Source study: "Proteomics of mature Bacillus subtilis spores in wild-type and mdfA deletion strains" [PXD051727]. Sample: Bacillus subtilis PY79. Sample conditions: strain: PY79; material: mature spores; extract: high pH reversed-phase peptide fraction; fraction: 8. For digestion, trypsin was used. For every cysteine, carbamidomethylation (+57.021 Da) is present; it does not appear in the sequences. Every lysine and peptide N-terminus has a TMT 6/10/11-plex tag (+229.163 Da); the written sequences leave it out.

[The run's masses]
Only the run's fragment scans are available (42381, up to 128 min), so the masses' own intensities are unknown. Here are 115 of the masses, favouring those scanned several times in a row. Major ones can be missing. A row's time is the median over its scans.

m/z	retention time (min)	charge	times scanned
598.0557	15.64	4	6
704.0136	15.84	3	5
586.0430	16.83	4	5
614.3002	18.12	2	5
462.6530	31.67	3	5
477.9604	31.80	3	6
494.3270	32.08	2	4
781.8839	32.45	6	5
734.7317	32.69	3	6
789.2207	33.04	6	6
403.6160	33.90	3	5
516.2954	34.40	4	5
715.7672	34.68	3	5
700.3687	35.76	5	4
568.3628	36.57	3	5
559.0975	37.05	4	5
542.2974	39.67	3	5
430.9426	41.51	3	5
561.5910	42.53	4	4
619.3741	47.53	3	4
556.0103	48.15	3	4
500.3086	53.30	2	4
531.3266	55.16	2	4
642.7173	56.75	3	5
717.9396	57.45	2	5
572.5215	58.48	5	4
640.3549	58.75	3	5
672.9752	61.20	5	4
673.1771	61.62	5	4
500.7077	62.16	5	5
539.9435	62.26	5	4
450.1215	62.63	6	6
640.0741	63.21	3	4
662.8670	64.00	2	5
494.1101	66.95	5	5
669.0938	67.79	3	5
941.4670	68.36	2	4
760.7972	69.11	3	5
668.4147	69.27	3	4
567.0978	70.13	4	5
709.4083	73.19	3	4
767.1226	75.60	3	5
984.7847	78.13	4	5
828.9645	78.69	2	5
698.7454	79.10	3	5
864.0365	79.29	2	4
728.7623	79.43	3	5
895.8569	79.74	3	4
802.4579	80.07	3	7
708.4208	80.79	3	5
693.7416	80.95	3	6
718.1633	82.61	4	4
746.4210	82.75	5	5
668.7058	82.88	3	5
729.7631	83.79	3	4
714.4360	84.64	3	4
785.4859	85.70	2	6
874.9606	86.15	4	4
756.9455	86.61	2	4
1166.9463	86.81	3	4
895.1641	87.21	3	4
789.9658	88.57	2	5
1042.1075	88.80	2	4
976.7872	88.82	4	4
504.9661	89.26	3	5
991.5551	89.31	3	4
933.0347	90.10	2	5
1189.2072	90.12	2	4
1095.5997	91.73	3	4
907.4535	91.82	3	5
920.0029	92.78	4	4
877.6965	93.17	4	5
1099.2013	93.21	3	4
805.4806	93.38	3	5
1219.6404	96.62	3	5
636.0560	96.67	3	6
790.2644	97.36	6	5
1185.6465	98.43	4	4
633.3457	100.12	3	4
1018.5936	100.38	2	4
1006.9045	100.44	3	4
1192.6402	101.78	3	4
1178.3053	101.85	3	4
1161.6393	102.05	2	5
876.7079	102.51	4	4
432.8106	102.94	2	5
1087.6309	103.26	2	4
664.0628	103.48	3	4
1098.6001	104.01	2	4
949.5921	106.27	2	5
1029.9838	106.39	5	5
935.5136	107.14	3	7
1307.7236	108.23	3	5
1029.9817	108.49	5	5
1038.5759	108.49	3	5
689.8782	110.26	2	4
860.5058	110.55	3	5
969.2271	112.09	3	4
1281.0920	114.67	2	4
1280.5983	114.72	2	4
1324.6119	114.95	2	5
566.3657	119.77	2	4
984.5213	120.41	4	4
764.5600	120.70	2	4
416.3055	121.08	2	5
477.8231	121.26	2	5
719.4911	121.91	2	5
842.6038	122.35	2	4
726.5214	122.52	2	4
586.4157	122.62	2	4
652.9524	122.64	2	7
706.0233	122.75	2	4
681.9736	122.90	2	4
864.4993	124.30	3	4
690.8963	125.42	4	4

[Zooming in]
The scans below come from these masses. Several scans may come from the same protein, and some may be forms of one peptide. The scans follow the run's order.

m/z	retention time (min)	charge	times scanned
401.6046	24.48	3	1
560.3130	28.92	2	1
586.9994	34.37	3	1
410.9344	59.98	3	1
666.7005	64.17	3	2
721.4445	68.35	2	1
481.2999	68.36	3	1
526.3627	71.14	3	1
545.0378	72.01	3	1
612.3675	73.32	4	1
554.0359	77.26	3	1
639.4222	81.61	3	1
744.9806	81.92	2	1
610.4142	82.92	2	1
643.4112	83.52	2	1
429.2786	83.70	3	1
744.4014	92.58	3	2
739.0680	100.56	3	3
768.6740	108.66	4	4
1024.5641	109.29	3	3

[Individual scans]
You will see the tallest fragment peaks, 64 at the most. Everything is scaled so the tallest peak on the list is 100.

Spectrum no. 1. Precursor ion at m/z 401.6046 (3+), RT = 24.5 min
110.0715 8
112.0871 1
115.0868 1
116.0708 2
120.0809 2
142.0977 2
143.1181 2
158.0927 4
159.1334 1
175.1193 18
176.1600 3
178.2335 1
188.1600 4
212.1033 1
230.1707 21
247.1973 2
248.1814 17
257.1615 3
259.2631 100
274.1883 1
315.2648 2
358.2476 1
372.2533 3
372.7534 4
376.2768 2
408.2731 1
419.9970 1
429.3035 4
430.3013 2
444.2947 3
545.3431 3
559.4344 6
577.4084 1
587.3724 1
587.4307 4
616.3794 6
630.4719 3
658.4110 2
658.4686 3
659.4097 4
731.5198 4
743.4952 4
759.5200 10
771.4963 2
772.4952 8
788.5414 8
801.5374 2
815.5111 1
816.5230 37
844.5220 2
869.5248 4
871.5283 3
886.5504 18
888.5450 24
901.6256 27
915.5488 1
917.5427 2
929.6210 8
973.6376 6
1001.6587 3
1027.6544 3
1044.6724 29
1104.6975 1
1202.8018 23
Interpreted peaks: 112.09 = imm R-17 | 158.09 = y1-17 | 175.12 = y1 | 230.17 = tag ion | 257.16 = y2-17 | 274.19 = y2 | 444.29 = y4 | 545.34 = y5 | 559.43 = a1 | 587.43 = b1 | 616.38 = y6 | 630.47 = a2 | 658.47 = b2 | 731.52 = a3 | 759.52 = b3 | 901.63 = a5 | 929.62 = b5 | 1202.80 = prec
Best candidate: KATGIVR [99%]
Protein: Stage V sporulation protein T (spoVT, P37554)

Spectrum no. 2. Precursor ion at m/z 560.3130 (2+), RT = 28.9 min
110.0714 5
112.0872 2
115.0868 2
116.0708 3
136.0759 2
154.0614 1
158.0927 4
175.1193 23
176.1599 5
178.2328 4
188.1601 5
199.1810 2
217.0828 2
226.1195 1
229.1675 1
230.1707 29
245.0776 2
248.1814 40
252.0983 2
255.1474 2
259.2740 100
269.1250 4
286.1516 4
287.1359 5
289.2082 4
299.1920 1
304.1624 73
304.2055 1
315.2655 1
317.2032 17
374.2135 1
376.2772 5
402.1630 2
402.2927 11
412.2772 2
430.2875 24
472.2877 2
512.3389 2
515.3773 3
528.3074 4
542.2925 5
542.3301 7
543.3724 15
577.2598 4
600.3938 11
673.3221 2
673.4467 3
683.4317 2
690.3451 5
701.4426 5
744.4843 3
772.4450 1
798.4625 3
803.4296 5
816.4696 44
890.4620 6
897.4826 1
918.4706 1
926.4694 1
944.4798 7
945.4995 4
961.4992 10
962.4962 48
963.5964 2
Interpreted peaks: 112.09 = imm R-17 | 158.09 = y1-17 | 175.12 = y1 | 217.08 = int(TD) | 230.17 = tag ion | 245.08 = int(DE) | 286.15 = y2-18 | 287.14 = y2-17 | 289.21 = a1 | 304.16 = y2 | 317.20 = b1 | 402.16 = y3-17 | 402.29 = a2 | 412.28 = b2-18 | 430.29 = b2 | 515.38 = a3 | 543.37 = b3 | 577.26 = y5 | 600.39 = b4 | 673.32 = y6-17 | 673.45 = a5 | 683.43 = b5-18 | 690.35 = y6 | 701.44 = b5 | 798.46 = b6-18 | 803.43 = y7 | 816.47 = b6
Best candidate: SIIGTDER [99%]
Protein: Extracellular metalloprotease (mpr, P39790)

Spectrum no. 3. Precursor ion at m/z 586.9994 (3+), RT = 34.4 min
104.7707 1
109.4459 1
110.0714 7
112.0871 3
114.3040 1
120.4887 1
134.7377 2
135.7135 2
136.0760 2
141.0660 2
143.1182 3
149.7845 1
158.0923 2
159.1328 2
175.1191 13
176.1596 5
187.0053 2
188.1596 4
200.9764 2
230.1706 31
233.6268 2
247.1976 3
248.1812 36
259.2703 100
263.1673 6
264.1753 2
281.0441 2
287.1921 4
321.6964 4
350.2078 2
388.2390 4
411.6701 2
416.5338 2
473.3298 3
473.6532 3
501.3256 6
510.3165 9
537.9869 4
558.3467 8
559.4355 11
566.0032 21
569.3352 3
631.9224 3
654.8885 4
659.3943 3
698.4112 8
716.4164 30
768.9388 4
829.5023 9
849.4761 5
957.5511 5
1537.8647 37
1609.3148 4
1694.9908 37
Interpreted peaks: 112.09 = imm R-17 | 158.09 = y1-17 | 175.12 = y1 | 230.17 = tag ion | 264.18 = y4(2+) | 287.19 = b1 | 388.24 = b2 | 473.33 = a3 | 501.33 = b3 | 510.32 = y4-17 | 558.35 = b4 | 659.39 = b5 | 698.41 = b6-18 | 716.42 = b6 | 829.50 = b7 | 957.55 = b9
Best candidate: GTLGTGLAGM[Oxidation]QPVRR [99%]
Protein: tRNA(Ile)-lysidine synthase (tilS, P37563)

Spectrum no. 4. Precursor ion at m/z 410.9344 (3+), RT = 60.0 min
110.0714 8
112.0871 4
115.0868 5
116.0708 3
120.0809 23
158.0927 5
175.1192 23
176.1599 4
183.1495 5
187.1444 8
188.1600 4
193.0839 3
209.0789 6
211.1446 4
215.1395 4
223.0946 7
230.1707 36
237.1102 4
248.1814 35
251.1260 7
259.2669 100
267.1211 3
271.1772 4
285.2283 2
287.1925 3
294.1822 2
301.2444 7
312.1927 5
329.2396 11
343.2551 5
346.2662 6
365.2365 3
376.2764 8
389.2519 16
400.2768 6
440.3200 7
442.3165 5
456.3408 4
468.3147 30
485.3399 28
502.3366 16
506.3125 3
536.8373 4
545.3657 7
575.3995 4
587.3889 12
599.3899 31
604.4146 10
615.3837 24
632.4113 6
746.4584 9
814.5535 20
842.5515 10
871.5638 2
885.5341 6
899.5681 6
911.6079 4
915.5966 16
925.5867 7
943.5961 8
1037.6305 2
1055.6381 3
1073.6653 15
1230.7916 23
Interpreted peaks: 112.09 = imm R-17 | 120.08 = imm F | 158.09 = y1-17 | 175.12 = y1 | 230.17 = tag ion | 271.18 = y2-17 | 294.18 = int(PLT-18) | 301.24 = a1 | 312.19 = int(PLT) | 329.24 = b1 | 365.24 = b4(2+) | 389.25 = y3 | 468.31 = b2-17 | 485.34 = b2 | 502.34 = y4 | 599.39 = y5 | 604.41 = a3 | 615.38 = b3-17 | 632.41 = b3 | 746.46 = y6 | 814.55 = a5 | 842.55 = b5 | 885.53 = y7-17 | 915.60 = a6 | 925.59 = b6-18 | 943.60 = b6 | 1230.79 = prec
Best candidate: VRFPLTIR [99%]
Protein: tRNA(Ile)-lysidine synthase (tilS, P37563)

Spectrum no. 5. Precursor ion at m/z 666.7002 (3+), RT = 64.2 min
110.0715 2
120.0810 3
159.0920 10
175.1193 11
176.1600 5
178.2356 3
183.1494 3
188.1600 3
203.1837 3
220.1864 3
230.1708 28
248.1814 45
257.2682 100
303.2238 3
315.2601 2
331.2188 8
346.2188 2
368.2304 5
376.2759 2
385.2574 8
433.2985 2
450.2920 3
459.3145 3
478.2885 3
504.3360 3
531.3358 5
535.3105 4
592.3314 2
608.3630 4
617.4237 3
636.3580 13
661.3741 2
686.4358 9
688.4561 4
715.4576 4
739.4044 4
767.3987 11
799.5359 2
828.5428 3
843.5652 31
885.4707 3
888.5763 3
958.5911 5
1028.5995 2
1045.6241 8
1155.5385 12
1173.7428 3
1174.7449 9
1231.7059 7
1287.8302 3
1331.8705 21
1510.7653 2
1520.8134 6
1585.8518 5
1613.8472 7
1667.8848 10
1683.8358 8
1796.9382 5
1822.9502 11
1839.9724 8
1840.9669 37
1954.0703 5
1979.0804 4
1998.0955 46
Interpreted peaks: 120.08 = imm F | 159.09 = imm W | 175.12 = y1 | 230.17 = tag ion | 303.22 = a1 | 331.22 = b1 | 368.23 = y3-17 | 385.26 = y3 | 450.29 = a2 | 478.29 = b2 | 535.31 = b3 | 608.36 = a4 | 636.36 = b4 | 661.37 = int(SDTK) | 739.40 = a5 | 767.40 = b5 | 843.57 = y5 | 958.59 = y6 | 1028.60 = y7-17 | 1045.62 = y7 | 1155.54 = b8 | 1231.71 = y8 | 1520.81 = y11 | 1585.85 = a10 | 1613.85 = b10 | 1667.88 = y12 | 1998.10 = prec
Best candidate: TFGTMWSDTKPIR [99%]
Protein: Extracellular metalloprotease (mpr, P39790)

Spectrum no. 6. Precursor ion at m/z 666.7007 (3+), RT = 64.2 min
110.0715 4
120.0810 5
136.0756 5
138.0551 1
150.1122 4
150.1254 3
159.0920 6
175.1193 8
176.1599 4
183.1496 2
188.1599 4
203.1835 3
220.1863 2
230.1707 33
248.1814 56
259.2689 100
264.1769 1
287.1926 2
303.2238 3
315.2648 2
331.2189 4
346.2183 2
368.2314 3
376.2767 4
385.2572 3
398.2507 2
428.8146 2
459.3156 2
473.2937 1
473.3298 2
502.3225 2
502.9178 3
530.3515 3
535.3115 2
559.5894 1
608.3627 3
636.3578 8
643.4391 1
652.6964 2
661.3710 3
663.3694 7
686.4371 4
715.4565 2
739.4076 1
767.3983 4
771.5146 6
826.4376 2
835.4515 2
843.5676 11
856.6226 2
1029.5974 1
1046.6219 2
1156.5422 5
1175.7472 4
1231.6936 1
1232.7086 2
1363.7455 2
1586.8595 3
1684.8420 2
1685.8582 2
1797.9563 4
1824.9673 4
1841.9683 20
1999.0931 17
The same precursor as scan 5 and at about the same time. Shared peaks include that scan's b1, b3, b4, b5, y1, y3, y5 and y8.
Interpreted peaks: 120.08 = imm F | 159.09 = imm W | 175.12 = y1 | 230.17 = tag ion | 303.22 = a1 | 331.22 = b1 | 368.23 = y3-17 | 385.26 = y3 | 535.31 = b3 | 608.36 = a4 | 636.36 = b4 | 739.41 = a5 | 767.40 = b5 | 843.57 = y5 | 1231.69 = y8
Best candidate: TFGTMWSDTKPIR [90%]
Protein: Extracellular metalloprotease (mpr, P39790)

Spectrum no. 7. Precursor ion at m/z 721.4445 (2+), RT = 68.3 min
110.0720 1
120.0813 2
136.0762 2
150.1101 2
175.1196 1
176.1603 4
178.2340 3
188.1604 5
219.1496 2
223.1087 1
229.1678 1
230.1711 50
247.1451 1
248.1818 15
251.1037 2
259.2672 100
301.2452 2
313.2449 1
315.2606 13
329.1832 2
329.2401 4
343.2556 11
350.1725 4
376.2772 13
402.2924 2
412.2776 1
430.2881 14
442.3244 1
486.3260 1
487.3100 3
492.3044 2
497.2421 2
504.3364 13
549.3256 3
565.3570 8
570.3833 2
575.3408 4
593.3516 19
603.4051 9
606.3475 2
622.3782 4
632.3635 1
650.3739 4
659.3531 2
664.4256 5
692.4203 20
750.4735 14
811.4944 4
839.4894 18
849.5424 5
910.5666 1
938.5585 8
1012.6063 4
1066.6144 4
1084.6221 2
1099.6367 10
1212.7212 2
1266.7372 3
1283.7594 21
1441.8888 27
Interpreted peaks: 120.08 = imm F | 136.08 = imm Y | 219.15 = int(VF-28) | 223.11 = int(SY-28) | 230.17 = tag ion | 247.15 = int(VF) | 251.10 = int(SY) | 315.26 = a1 | 343.26 = b1 | 350.17 = int(SYV) | 376.28 = y1 | 402.29 = a2 | 412.28 = b2-18 | 430.29 = b2 | 486.33 = y2-18 | 487.31 = y2-17 | 497.24 = int(SYVF) | 504.34 = y2 | 565.36 = a3 | 575.34 = b3-18 | 593.35 = b3 | 603.41 = y3 | 664.43 = a4 | 692.42 = b4 | 750.47 = y4 | 811.49 = a5 | 839.49 = b5 | 849.54 = y5 | 910.57 = a6 | 938.56 = b6 | 1012.61 = y6 | 1066.61 = b7 | 1099.64 = y7 | 1441.89 = prec
Best candidate: ISYVFVQK [99%]
Protein: Putative malate transporter YflS (yflS, O34726)

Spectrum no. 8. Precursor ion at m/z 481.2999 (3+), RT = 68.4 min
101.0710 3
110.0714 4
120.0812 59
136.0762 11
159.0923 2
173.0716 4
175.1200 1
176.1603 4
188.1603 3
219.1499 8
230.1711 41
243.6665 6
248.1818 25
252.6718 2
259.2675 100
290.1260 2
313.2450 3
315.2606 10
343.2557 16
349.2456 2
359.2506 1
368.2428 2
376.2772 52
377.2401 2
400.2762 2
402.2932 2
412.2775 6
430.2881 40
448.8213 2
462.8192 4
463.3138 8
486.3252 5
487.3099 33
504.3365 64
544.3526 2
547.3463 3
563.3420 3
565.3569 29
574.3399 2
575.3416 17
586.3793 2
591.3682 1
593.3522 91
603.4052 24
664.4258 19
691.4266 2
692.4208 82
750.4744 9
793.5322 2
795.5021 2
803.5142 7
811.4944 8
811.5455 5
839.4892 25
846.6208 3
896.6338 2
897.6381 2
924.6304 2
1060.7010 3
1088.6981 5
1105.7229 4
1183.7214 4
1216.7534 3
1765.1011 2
Same neutral mass as scan 7, in a different charge state and at about the same time. Recurring here: scan 7's b2, b3, b4, b5, y1, y2, y3 and y4.
Interpreted peaks: 101.07 = imm Q | 120.08 = imm F | 136.08 = imm Y | 230.17 = tag ion | 252.67 = y2(2+) | 315.26 = a1 | 343.26 = b1 | 359.25 = y1-17 | 376.28 = y1 | 402.29 = a2 | 412.28 = b2-18 | 430.29 = b2 | 486.33 = y2-18 | 487.31 = y2-17 | 504.34 = y2 | 565.36 = a3 | 575.34 = b3-18 | 586.38 = y3-17 | 593.35 = b3 | 603.41 = y3 | 664.43 = a4 | 692.42 = b4 | 750.47 = y4 | 811.49 = a5 | 839.49 = b5
Best candidate: ISYVFVQK [99%]
Protein: Putative malate transporter YflS (yflS, O34726)

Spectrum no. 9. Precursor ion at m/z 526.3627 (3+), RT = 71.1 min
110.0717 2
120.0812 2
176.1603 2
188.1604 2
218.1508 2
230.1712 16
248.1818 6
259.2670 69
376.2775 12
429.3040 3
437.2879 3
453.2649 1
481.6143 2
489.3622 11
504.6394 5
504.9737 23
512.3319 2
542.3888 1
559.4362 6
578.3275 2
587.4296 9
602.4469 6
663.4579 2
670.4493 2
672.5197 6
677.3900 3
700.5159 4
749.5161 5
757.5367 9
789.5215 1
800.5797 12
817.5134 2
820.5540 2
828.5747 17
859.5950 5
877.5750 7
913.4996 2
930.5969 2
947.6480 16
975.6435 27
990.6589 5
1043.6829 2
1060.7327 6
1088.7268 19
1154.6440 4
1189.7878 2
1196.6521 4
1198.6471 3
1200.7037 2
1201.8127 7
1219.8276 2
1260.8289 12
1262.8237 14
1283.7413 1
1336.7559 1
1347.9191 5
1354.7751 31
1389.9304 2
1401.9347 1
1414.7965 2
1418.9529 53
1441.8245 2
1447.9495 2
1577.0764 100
Interpreted peaks: 120.08 = imm F | 230.17 = tag ion | 376.28 = y1 | 489.36 = y2 | 559.44 = a1 | 587.43 = b1 | 602.45 = y3 | 672.52 = a2 | 700.52 = b2 | 749.52 = y4 | 757.54 = b3 | 800.58 = a4 | 820.55 = y5 | 828.57 = b4 | 877.58 = y6 | 947.65 = a5 | 975.64 = b5 | 990.66 = y7 | 1060.73 = a6 | 1088.73 = b6 | 1201.81 = b7 | 1577.08 = prec
Best candidate: KIGAFLLK [99%]
Protein: Putative malate transporter YflS (yflS, O34726)

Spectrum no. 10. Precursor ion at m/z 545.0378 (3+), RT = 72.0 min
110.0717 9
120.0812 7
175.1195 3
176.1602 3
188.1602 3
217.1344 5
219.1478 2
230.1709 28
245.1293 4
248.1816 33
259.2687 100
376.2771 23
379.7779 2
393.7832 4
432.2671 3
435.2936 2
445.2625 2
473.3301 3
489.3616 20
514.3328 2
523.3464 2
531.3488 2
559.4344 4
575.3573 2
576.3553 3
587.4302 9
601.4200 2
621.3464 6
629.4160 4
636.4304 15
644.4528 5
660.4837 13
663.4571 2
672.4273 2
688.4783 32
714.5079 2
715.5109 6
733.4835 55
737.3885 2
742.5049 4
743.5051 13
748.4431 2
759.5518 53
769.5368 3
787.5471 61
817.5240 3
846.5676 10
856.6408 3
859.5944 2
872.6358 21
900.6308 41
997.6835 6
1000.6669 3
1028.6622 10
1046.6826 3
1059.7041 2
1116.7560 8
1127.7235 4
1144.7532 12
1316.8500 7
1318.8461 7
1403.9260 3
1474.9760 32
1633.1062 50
Interpreted peaks: 120.08 = imm F | 217.13 = int(PF-28) | 230.17 = tag ion | 245.13 = int(PF) | 376.28 = y1 | 489.36 = y2 | 559.43 = a1 | 587.43 = b1 | 636.43 = y3 | 660.48 = a2 | 688.48 = b2 | 733.48 = y4 | 759.55 = a3 | 769.54 = b3-18 | 787.55 = b3 | 846.57 = y5 | 872.64 = a4 | 900.63 = b4 | 997.68 = b5 | 1046.68 = y7 | 1116.76 = a6 | 1127.72 = b6-17 | 1144.75 = b6 | 1633.11 = prec
Best candidate: KTVLPFLK [99%]
Protein: tRNA(Ile)-lysidine synthase (tilS, P37563)

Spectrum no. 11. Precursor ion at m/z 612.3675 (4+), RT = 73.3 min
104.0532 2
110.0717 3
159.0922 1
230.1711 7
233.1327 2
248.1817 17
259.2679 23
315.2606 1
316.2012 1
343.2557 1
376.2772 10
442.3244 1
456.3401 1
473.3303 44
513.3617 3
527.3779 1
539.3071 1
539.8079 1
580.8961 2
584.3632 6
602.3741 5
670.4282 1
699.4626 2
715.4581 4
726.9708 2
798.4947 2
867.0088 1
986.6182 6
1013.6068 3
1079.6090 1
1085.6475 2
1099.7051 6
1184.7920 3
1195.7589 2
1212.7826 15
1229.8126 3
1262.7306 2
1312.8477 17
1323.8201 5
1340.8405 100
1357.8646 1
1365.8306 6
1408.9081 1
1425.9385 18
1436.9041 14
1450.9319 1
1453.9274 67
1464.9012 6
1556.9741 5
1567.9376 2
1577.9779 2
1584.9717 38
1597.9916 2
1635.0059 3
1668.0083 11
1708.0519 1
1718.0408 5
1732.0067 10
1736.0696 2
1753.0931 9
Interpreted peaks: 104.05 = imm M | 230.17 = tag ion | 376.28 = y1 | 473.33 = y2 | 584.36 = y3-18 | 602.37 = y3 | 715.46 = y4 | 798.49 = y5-64 | 986.62 = b4 | 1099.71 = b5 | 1184.79 = a6 | 1195.76 = b6-17 | 1212.78 = b6 | 1312.85 = a7 | 1323.82 = b7-17 | 1340.84 = b7 | 1425.94 = a8 | 1436.90 = b8-17 | 1453.93 = b8 | 1556.97 = a9 | 1567.94 = b9-17 | 1584.97 = b9 | 1668.01 = b10-64 | 1732.01 = b10
Best candidate: KRNEILQLMM[Oxidation]IEPK [85%]; KRNEILQLM[Oxidation]MIEPK [15%]
Same sequence; the site is what is uncertain.
Protein: Vegetative protein 296 (sufC, P80866)

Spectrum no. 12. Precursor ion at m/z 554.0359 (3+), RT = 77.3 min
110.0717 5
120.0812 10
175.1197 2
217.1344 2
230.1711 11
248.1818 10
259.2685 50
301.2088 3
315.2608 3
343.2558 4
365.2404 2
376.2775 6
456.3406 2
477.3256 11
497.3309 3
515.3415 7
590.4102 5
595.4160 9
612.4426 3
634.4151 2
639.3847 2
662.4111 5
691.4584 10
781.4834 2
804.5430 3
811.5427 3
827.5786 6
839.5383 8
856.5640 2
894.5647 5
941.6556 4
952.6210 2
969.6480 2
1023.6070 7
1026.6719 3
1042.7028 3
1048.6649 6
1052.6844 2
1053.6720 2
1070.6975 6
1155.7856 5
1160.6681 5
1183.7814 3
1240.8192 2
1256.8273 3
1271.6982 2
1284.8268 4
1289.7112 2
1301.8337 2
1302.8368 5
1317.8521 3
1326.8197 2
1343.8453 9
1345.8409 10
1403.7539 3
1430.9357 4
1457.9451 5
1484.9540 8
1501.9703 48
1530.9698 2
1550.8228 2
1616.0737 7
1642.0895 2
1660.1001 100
Interpreted peaks: 120.08 = imm F | 230.17 = tag ion | 315.26 = a1 | 343.26 = b1 | 376.28 = y1 | 456.34 = b2 | 477.33 = y2 | 590.41 = y3 | 595.42 = b3-17 | 612.44 = b3 | 691.46 = y4 | 804.54 = y5 | 839.54 = b5-17 | 856.56 = b5 | 941.66 = a6 | 952.62 = b6-17 | 969.65 = b6 | 1042.70 = a7 | 1048.66 = y7 | 1052.68 = b7-18 | 1053.67 = b7-17 | 1070.70 = b7 | 1155.79 = a8 | 1183.78 = b8 | 1256.83 = a9 | 1284.83 = b9 | 1317.85 = y9 | 1660.10 = prec
Best candidate: IIRPFLTITK [99%]
Protein: tRNA(Ile)-lysidine synthase (tilS, P37563)

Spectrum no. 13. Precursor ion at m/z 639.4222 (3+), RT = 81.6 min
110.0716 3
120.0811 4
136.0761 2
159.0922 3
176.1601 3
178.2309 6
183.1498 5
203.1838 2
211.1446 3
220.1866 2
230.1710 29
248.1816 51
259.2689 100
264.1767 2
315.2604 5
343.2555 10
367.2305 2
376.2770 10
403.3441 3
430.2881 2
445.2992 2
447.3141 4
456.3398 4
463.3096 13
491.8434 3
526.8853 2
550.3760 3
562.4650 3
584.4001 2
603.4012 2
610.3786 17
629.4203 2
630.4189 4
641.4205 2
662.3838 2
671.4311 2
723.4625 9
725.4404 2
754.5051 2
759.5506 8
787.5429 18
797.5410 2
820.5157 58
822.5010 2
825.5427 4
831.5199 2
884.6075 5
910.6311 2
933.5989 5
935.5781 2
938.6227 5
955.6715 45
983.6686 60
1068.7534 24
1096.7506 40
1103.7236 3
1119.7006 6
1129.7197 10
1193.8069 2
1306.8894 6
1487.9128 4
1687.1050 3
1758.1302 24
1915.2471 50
Interpreted peaks: 120.08 = imm F | 230.17 = tag ion | 315.26 = a1 | 343.26 = b1 | 376.28 = y1 | 430.29 = b2 | 445.30 = y2-18 | 463.31 = y2 | 610.38 = y3 | 641.42 = int(SKPV) | 723.46 = y4 | 759.55 = a3 | 787.54 = b3 | 820.52 = y5 | 884.61 = b4 | 933.60 = y6 | 955.67 = a5 | 983.67 = b5 | 1068.75 = a6 | 1096.75 = b6 | 1129.72 = y8 | 1193.81 = b7 | 1306.89 = b8
Best candidate: ISKPVIPLFSK [99%]
Protein: Phosphatidylserine decarboxylase proenzyme (psd, P39822)

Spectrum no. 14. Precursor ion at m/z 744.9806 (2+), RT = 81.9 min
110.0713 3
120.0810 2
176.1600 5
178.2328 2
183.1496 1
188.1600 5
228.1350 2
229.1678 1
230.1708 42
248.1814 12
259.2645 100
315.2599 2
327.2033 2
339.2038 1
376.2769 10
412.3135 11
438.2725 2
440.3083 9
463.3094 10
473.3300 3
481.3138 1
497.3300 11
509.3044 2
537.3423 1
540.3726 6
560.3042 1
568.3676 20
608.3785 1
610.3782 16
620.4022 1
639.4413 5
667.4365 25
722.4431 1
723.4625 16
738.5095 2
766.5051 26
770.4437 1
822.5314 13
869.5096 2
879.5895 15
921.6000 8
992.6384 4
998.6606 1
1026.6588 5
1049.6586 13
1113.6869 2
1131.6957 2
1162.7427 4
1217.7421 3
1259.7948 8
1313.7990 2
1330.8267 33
Interpreted peaks: 120.08 = imm F | 228.14 = int(GAV) | 230.17 = tag ion | 327.20 = int(GAVV) | 376.28 = y1 | 412.31 = a2 | 440.31 = b2 | 463.31 = y2 | 497.33 = b3 | 540.37 = a4 | 568.37 = b4 | 610.38 = y3 | 639.44 = a5 | 667.44 = b5 | 723.46 = y4 | 738.51 = a6 | 766.51 = b6 | 822.53 = y5 | 879.59 = b7 | 921.60 = y6 | 992.64 = y7 | 998.66 = a8 | 1026.66 = b8 | 1049.66 = y8 | 1113.69 = b9 | 1162.74 = y9
Best candidate: PIGAVVIFSK [99%]
Protein: Stage V sporulation protein T (spoVT, P37554)

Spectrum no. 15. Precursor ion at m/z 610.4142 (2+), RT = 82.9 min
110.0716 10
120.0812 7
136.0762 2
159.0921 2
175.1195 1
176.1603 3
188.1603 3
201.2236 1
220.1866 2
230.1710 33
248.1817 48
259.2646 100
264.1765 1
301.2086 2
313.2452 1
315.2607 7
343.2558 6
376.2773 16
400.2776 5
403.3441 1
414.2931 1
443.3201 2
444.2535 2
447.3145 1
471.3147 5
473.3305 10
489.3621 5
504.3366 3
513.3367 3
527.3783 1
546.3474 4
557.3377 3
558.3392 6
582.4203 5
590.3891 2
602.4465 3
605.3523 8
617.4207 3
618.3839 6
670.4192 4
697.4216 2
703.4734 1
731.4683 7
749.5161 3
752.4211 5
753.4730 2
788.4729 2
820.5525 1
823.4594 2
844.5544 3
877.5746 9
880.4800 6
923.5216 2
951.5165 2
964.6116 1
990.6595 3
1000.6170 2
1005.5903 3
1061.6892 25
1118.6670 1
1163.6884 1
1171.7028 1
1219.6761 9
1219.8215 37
Against scan 9, this peptide measures about 357.25 Da lighter. Shared peaks include scan 9's y1, y2, y3, y4, y5 and y6. Moved by the same mass: scan 9's b2 to 343.26 (b1 here), b3 to 400.28 (b2 here), b4 to 471.31 (b3 here), b5 to 618.38 (b4 here), b6 to 731.47 (b5 here).
Interpreted peaks: 120.08 = imm F | 230.17 = tag ion | 315.26 = a1 | 343.26 = b1 | 376.28 = y1 | 400.28 = b2 | 443.32 = a3 | 471.31 = b3 | 489.36 = y2 | 590.39 = a4 | 602.45 = y3 | 618.38 = b4 | 703.47 = a5 | 731.47 = b5 | 749.52 = y4 | 820.55 = y5 | 844.55 = b6 | 877.57 = y6 | 1219.82 = prec
Best candidate: IGAFLLK [99%]
Protein: Putative malate transporter YflS (yflS, O34726)

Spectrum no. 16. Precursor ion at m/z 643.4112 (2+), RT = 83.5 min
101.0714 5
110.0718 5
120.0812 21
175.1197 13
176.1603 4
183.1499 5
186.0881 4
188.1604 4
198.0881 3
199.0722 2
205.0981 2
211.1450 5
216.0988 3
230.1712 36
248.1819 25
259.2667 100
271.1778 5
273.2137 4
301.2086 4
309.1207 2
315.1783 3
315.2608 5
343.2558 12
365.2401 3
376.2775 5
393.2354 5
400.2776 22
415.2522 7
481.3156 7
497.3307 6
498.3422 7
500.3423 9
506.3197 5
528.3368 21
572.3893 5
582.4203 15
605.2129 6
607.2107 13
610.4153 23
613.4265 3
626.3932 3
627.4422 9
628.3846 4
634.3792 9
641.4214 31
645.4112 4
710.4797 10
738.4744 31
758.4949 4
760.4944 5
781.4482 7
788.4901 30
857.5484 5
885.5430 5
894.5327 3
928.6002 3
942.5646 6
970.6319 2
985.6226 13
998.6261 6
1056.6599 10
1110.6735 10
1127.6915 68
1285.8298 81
Interpreted peaks: 120.08 = imm F | 175.12 = y1 | 230.17 = tag ion | 271.18 = y2-17 | 273.21 = a1 | 301.21 = b1 | 415.25 = b3 | 481.32 = y4-17 | 498.34 = y4 | 500.34 = a4 | 528.34 = b4 | 613.43 = a5 | 628.38 = y5-17 | 641.42 = b5 | 645.41 = y5 | 758.49 = y6 | 760.49 = a6 | 788.49 = b6 | 857.55 = a7 | 885.54 = b7 | 928.60 = y8 | 970.63 = a8 | 985.62 = y9 | 998.63 = b8 | 1285.83 = prec
Best candidate: AGGIIFPIIR [99%]
Protein: Putative malate transporter YflS (yflS, O34726)

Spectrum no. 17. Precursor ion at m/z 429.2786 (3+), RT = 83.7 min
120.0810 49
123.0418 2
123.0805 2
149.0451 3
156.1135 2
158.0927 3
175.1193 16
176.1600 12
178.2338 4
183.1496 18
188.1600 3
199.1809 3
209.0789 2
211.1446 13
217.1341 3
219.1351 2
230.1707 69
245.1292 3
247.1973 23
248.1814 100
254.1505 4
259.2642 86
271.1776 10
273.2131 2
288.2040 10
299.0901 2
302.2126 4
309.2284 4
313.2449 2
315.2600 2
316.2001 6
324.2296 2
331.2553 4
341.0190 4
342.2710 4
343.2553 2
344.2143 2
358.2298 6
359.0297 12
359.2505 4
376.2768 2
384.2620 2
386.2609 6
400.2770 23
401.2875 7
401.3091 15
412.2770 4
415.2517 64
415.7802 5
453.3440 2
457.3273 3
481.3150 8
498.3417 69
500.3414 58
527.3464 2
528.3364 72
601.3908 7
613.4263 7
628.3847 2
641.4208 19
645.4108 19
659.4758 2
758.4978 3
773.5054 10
Same neutral mass as scan 16, in a different charge state and at about the same time. Recurring here: that scan's b3, b4, b5, y1, y4, y5 and y6.
Interpreted peaks: 120.08 = imm F | 158.09 = y1-17 | 175.12 = y1 | 230.17 = tag ion | 271.18 = y2-17 | 273.21 = a1 | 288.20 = y2 | 324.23 = int(PII) | 358.23 = b2 | 384.26 = y3-17 | 401.29 = y3 | 415.25 = b3 | 481.32 = y4-17 | 498.34 = y4 | 500.34 = a4 | 528.34 = b4 | 613.43 = a5 | 628.38 = y5-17 | 641.42 = b5 | 645.41 = y5 | 758.50 = y6
Best candidate: AGGIIFPIIR [99%]
Protein: Putative malate transporter YflS (yflS, O34726)

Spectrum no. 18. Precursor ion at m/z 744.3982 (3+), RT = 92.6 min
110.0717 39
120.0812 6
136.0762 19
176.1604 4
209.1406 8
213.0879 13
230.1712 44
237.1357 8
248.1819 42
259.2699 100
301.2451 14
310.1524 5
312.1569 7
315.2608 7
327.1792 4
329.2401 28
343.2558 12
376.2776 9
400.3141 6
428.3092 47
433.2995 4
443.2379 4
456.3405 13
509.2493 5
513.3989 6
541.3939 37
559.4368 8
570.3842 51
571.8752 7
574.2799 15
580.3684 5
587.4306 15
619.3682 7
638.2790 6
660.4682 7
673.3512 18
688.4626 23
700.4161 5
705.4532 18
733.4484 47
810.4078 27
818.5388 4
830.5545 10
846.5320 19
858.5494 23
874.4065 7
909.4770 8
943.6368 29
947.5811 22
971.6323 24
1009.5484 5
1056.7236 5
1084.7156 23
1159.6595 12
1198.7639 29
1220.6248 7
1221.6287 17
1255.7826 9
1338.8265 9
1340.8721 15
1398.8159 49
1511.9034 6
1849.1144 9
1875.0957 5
Interpreted peaks: 110.07 = imm H | 136.08 = imm Y | 230.17 = tag ion | 312.16 = int(PDV) | 315.26 = a1 | 343.26 = b1 | 443.24 = y4-64 | 456.34 = b2 | 570.38 = b3 | 574.28 = y5-64 | 638.28 = y5 | 673.35 = y6-64 | 705.45 = a4 | 733.45 = b4 | 810.41 = y7-64 | 818.54 = a5 | 846.53 = b5 | 874.41 = y7 | 909.48 = y8-64 | 947.58 = b6 | 1159.66 = b8 | 1220.62 = y11-64
Best candidate: LLNYITPDVVHVMM[Oxidation]QGR [50%]; LLNYITPDVVHVM[Oxidation]MQGR [50%]
Same sequence; the site is what is uncertain.
Protein: Vegetative protein 296 (sufC, P80866)

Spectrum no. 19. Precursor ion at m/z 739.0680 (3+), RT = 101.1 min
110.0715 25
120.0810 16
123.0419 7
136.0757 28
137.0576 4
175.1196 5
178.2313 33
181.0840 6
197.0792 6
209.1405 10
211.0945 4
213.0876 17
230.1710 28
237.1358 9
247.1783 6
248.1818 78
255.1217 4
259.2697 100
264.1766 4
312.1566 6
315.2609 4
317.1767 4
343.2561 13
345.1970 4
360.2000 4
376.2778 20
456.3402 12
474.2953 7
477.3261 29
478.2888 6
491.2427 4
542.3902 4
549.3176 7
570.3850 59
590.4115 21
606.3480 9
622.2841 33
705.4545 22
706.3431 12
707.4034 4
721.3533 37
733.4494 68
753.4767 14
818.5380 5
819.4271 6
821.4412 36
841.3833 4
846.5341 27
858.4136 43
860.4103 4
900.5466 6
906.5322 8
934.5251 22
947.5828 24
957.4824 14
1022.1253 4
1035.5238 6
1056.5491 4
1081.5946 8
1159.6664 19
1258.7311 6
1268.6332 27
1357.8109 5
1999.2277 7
Interpreted peaks: 110.07 = imm H | 136.08 = imm Y | 175.12 = y1 | 209.14 = int(VH-28) | 213.09 = int(PD) | 230.17 = tag ion | 237.14 = int(VH) | 312.16 = int(PDV) | 315.26 = a1 | 343.26 = b1 | 360.20 = y3 | 456.34 = b2 | 491.24 = y4 | 542.39 = a3 | 570.39 = b3 | 622.28 = y5 | 705.45 = a4 | 721.35 = y6 | 733.45 = b4 | 818.54 = a5 | 841.38 = y7-17 | 846.53 = b5 | 858.41 = y7 | 947.58 = b6 | 957.48 = y8 | 1056.55 = y9 | 1159.67 = b8 | 1258.73 = b9 | 1268.63 = y11 | 1357.81 = b10
Best candidate: LLNYITPDVVHVMMQGR [99%]
Protein: Vegetative protein 296 (sufC, P80866)
Likely interfering peptide: TFQTNIFSM[Oxidation]FYLTK/3 at m/z 739.07, with 376.28 = y1 | 477.33 = y2 | 478.29 = b2 | 590.41 = y3 | 606.35 = b3 | 753.48 = y4 | 821.44 = b5 | 900.55 = y5 | 934.53 = b6 | 1081.59 = b7

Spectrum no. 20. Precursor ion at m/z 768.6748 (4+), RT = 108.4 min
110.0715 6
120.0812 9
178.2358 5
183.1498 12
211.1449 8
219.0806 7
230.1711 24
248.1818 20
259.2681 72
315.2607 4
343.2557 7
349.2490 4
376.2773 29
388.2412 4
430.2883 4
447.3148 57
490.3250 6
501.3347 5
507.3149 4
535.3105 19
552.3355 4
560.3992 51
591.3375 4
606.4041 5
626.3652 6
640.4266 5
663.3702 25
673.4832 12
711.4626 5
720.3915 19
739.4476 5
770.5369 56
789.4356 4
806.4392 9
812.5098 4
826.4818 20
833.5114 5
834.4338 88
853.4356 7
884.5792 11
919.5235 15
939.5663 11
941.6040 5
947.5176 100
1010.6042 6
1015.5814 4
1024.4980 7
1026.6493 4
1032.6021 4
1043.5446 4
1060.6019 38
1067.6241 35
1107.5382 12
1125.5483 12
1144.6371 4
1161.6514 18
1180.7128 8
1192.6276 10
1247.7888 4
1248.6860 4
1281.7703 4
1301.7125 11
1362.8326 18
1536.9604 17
Interpreted peaks: 120.08 = imm F | 183.15 = int(PL-28) | 211.14 = int(PL) | 219.08 = int(AM[Oxidation]) | 230.17 = tag ion | 376.28 = y1 | 388.24 = b2 | 430.29 = y2-17 | 447.31 = y2 | 507.31 = a3 | 535.31 = b3 | 560.40 = y3 | 663.37 = b4 | 673.48 = y4 | 720.39 = b5 | 770.54 = y5 | 806.44 = a6 | 834.43 = b6 | 884.58 = y6 | 919.52 = a7 | 947.52 = b7 | 1026.65 = y8 | 1032.60 = a8 | 1060.60 = b8 | 1161.65 = b9 | 1248.69 = b10 | 1281.77 = y11-64 | 1301.71 = b11-18
Best candidate: TGFQGNLITSAM[Oxidation]FLTAM[Oxidation]AANPLIAK [99%]
Protein: Putative malate transporter YflS (yflS, O34726)

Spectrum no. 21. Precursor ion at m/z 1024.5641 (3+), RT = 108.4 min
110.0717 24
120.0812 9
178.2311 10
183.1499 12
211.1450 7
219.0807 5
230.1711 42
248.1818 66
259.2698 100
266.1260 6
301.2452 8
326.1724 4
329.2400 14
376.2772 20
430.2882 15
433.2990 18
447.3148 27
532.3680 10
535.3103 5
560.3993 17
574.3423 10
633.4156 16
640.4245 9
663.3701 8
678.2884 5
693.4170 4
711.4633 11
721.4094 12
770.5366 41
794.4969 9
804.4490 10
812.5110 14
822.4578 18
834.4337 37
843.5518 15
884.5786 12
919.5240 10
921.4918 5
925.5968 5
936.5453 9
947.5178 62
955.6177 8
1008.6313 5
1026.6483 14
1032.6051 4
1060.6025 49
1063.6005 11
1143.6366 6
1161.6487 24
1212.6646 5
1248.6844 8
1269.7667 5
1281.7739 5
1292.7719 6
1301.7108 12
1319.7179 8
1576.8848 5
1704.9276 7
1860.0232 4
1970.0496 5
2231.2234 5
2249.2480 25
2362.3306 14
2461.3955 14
Same neutral mass as scan 20, in a different charge state and at about the same time. Shared peaks include scan 20's b9, b10, y1, y2, y3, y5, y6 and y8.
Interpreted peaks: 120.08 = imm F | 230.17 = tag ion | 376.28 = y1 | 430.29 = y2-17 | 447.31 = y2 | 535.31 = b3 | 560.40 = y3 | 663.37 = b4 | 770.54 = y5 | 834.43 = b6 | 884.58 = y6 | 919.52 = a7 | 947.52 = b7 | 955.62 = y7 | 1026.65 = y8 | 1032.61 = a8 | 1060.60 = b8 | 1143.64 = b9-18 | 1161.65 = b9 | 1248.68 = b10 | 1281.77 = y11-64 | 1301.71 = b11-18 | 1319.72 = b11
Best candidate: TGFQGNLITSAM[Oxidation]FLTAM[Oxidation]AANPLIAK [99%]
Protein: Putative malate transporter YflS (yflS, O34726)

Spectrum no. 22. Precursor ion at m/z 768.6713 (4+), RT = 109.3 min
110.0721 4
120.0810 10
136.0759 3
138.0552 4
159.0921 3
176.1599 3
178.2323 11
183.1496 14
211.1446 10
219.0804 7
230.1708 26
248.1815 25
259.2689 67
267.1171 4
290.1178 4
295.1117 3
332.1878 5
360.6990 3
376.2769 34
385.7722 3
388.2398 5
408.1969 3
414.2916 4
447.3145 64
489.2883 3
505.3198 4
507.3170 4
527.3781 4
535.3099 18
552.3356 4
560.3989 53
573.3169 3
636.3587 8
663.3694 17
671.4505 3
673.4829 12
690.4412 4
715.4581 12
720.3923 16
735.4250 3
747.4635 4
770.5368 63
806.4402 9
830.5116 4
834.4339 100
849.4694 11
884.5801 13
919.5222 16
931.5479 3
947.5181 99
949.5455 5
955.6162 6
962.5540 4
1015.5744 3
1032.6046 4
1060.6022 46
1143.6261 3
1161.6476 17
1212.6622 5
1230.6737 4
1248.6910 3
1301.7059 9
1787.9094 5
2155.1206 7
Same precursor as scan 20. Shared peaks include that scan's b9, b10, y1, y2, y3, y4, y5 and y6.
Interpreted peaks: 120.08 = imm F | 183.15 = int(PL-28) | 211.14 = int(PL) | 219.08 = int(AM[Oxidation]) | 230.17 = tag ion | 267.12 = int(M[Oxidation]F-28) | 290.12 = int(AM[Oxidation]A) | 295.11 = int(M[Oxidation]F) | 376.28 = y1 | 385.77 = y5(2+) | 388.24 = b2 | 408.20 = int(M[Oxidation]FL) | 447.31 = y2 | 505.32 = y8-17(2+) | 507.32 = a3 | 535.31 = b3 | 560.40 = y3 | 663.37 = b4 | 673.48 = y4 | 720.39 = b5 | 770.54 = y5 | 806.44 = a6 | 834.43 = b6 | 884.58 = y6 | 919.52 = a7 | 947.52 = b7 | 955.62 = y7 | 1032.60 = a8 | 1060.60 = b8 | 1161.65 = b9 | 1230.67 = b10-18 | 1248.69 = b10 | 1301.71 = b11-18
Best candidate: TGFQGNLITSAM[Oxidation]FLTAM[Oxidation]AANPLIAK [99%]
Protein: Putative malate transporter YflS (yflS, O34726)

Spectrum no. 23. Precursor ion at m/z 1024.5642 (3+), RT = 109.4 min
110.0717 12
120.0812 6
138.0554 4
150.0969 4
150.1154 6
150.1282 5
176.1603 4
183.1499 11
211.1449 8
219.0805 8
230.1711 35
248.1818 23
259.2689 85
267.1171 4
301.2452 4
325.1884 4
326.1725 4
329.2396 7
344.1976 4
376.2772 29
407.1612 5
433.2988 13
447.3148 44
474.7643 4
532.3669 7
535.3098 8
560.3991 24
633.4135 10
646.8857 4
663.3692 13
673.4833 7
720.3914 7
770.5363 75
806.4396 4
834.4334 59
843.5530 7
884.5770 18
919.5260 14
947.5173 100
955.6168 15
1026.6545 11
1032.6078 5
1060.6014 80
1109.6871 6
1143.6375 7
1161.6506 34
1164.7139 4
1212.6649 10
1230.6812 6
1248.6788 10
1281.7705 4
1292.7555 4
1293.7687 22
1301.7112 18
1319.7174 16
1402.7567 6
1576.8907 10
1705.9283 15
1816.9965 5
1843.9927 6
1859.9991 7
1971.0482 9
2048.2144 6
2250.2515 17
Same precursor as scan 21. The peaks in common include scan 21's b11, y1, y2, y3, y5, y6, y7 and y8.
Interpreted peaks: 120.08 = imm F | 183.15 = int(PL-28) | 211.14 = int(PL) | 219.08 = int(AM[Oxidation]) | 230.17 = tag ion | 325.19 = int(NPL) | 376.28 = y1 | 407.16 = int(TSAM[Oxidation]) | 447.31 = y2 | 535.31 = b3 | 560.40 = y3 | 663.37 = b4 | 673.48 = y4 | 720.39 = b5 | 770.54 = y5 | 806.44 = a6 | 834.43 = b6 | 884.58 = y6 | 919.53 = a7 | 947.52 = b7 | 955.62 = y7 | 1026.65 = y8 | 1032.61 = a8 | 1060.60 = b8 | 1109.69 = y9-64 | 1143.64 = b9-18 | 1161.65 = b9 | 1230.68 = b10-18 | 1248.68 = b10 | 1281.77 = y11-64 | 1301.71 = b11-18 | 1319.72 = b11 | 1402.76 = b12-64
Best candidate: TGFQGNLITSAM[Oxidation]FLTAM[Oxidation]AANPLIAK [99%]
Protein: Putative malate transporter YflS (yflS, O34726)

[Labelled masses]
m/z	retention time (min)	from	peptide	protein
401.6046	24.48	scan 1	KATGIVR	spoVT
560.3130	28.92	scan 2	SIIGTDER	mpr
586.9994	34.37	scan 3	GTLGTGLAGM[Oxidation]QPVRR	tilS
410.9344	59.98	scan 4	VRFPLTIR	tilS
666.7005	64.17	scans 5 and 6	TFGTMWSDTKPIR	mpr
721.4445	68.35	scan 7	ISYVFVQK	yflS
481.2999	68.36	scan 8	ISYVFVQK	yflS
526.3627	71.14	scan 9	KIGAFLLK	yflS
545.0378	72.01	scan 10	KTVLPFLK	tilS
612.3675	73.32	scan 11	KRNEILQLMM[Oxidation]IEPK (site uncertain)	sufC
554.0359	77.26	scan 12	IIRPFLTITK	tilS
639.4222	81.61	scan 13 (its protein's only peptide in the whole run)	ISKPVIPLFSK	psd (rests on one peptide)
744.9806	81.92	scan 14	PIGAVVIFSK	spoVT
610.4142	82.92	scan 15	IGAFLLK	yflS
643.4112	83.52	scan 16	AGGIIFPIIR	yflS
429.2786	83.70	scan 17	AGGIIFPIIR	yflS
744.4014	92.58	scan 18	LLNYITPDVVHVMM[Oxidation]QGR (site uncertain)	sufC
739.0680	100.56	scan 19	LLNYITPDVVHVMMQGR	sufC
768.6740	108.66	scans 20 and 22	TGFQGNLITSAM[Oxidation]FLTAM[Oxidation]AANPLIAK	yflS
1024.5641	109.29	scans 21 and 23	TGFQGNLITSAM[Oxidation]FLTAM[Oxidation]AANPLIAK	yflS

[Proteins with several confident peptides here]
- Scans 1 and 14: 2 peptides of Stage V sporulation protein T (spoVT, P37554). These scans cover residues 2-8 and 144-153 of its 178 residues.
- Scans 2, 5 and 6: 2 peptides of Extracellular metalloprotease (mpr, P39790). These scans cover residues 94-101 and 237-249 of its 313 residues.
- Scans 3, 4, 10 and 12: 4 peptides of tRNA(Ile)-lysidine synthase (tilS, P37563). These scans cover residues 141-155, 161-170, 202-209 and 381-388 of its 472 residues.
- Scans 7, 8, 9, 15, 16, 17, 20, 21, 22 and 23: 5 peptides of Putative malate transporter YflS (yflS, O34726). These scans cover residues 115-122, 152-161 and 178-210 of its 478 residues.
- Scans 11, 18 and 19: 2 peptides of Vegetative protein 296 (sufC, P80866). These scans cover residues 154-167 and 209-225 of its 261 residues.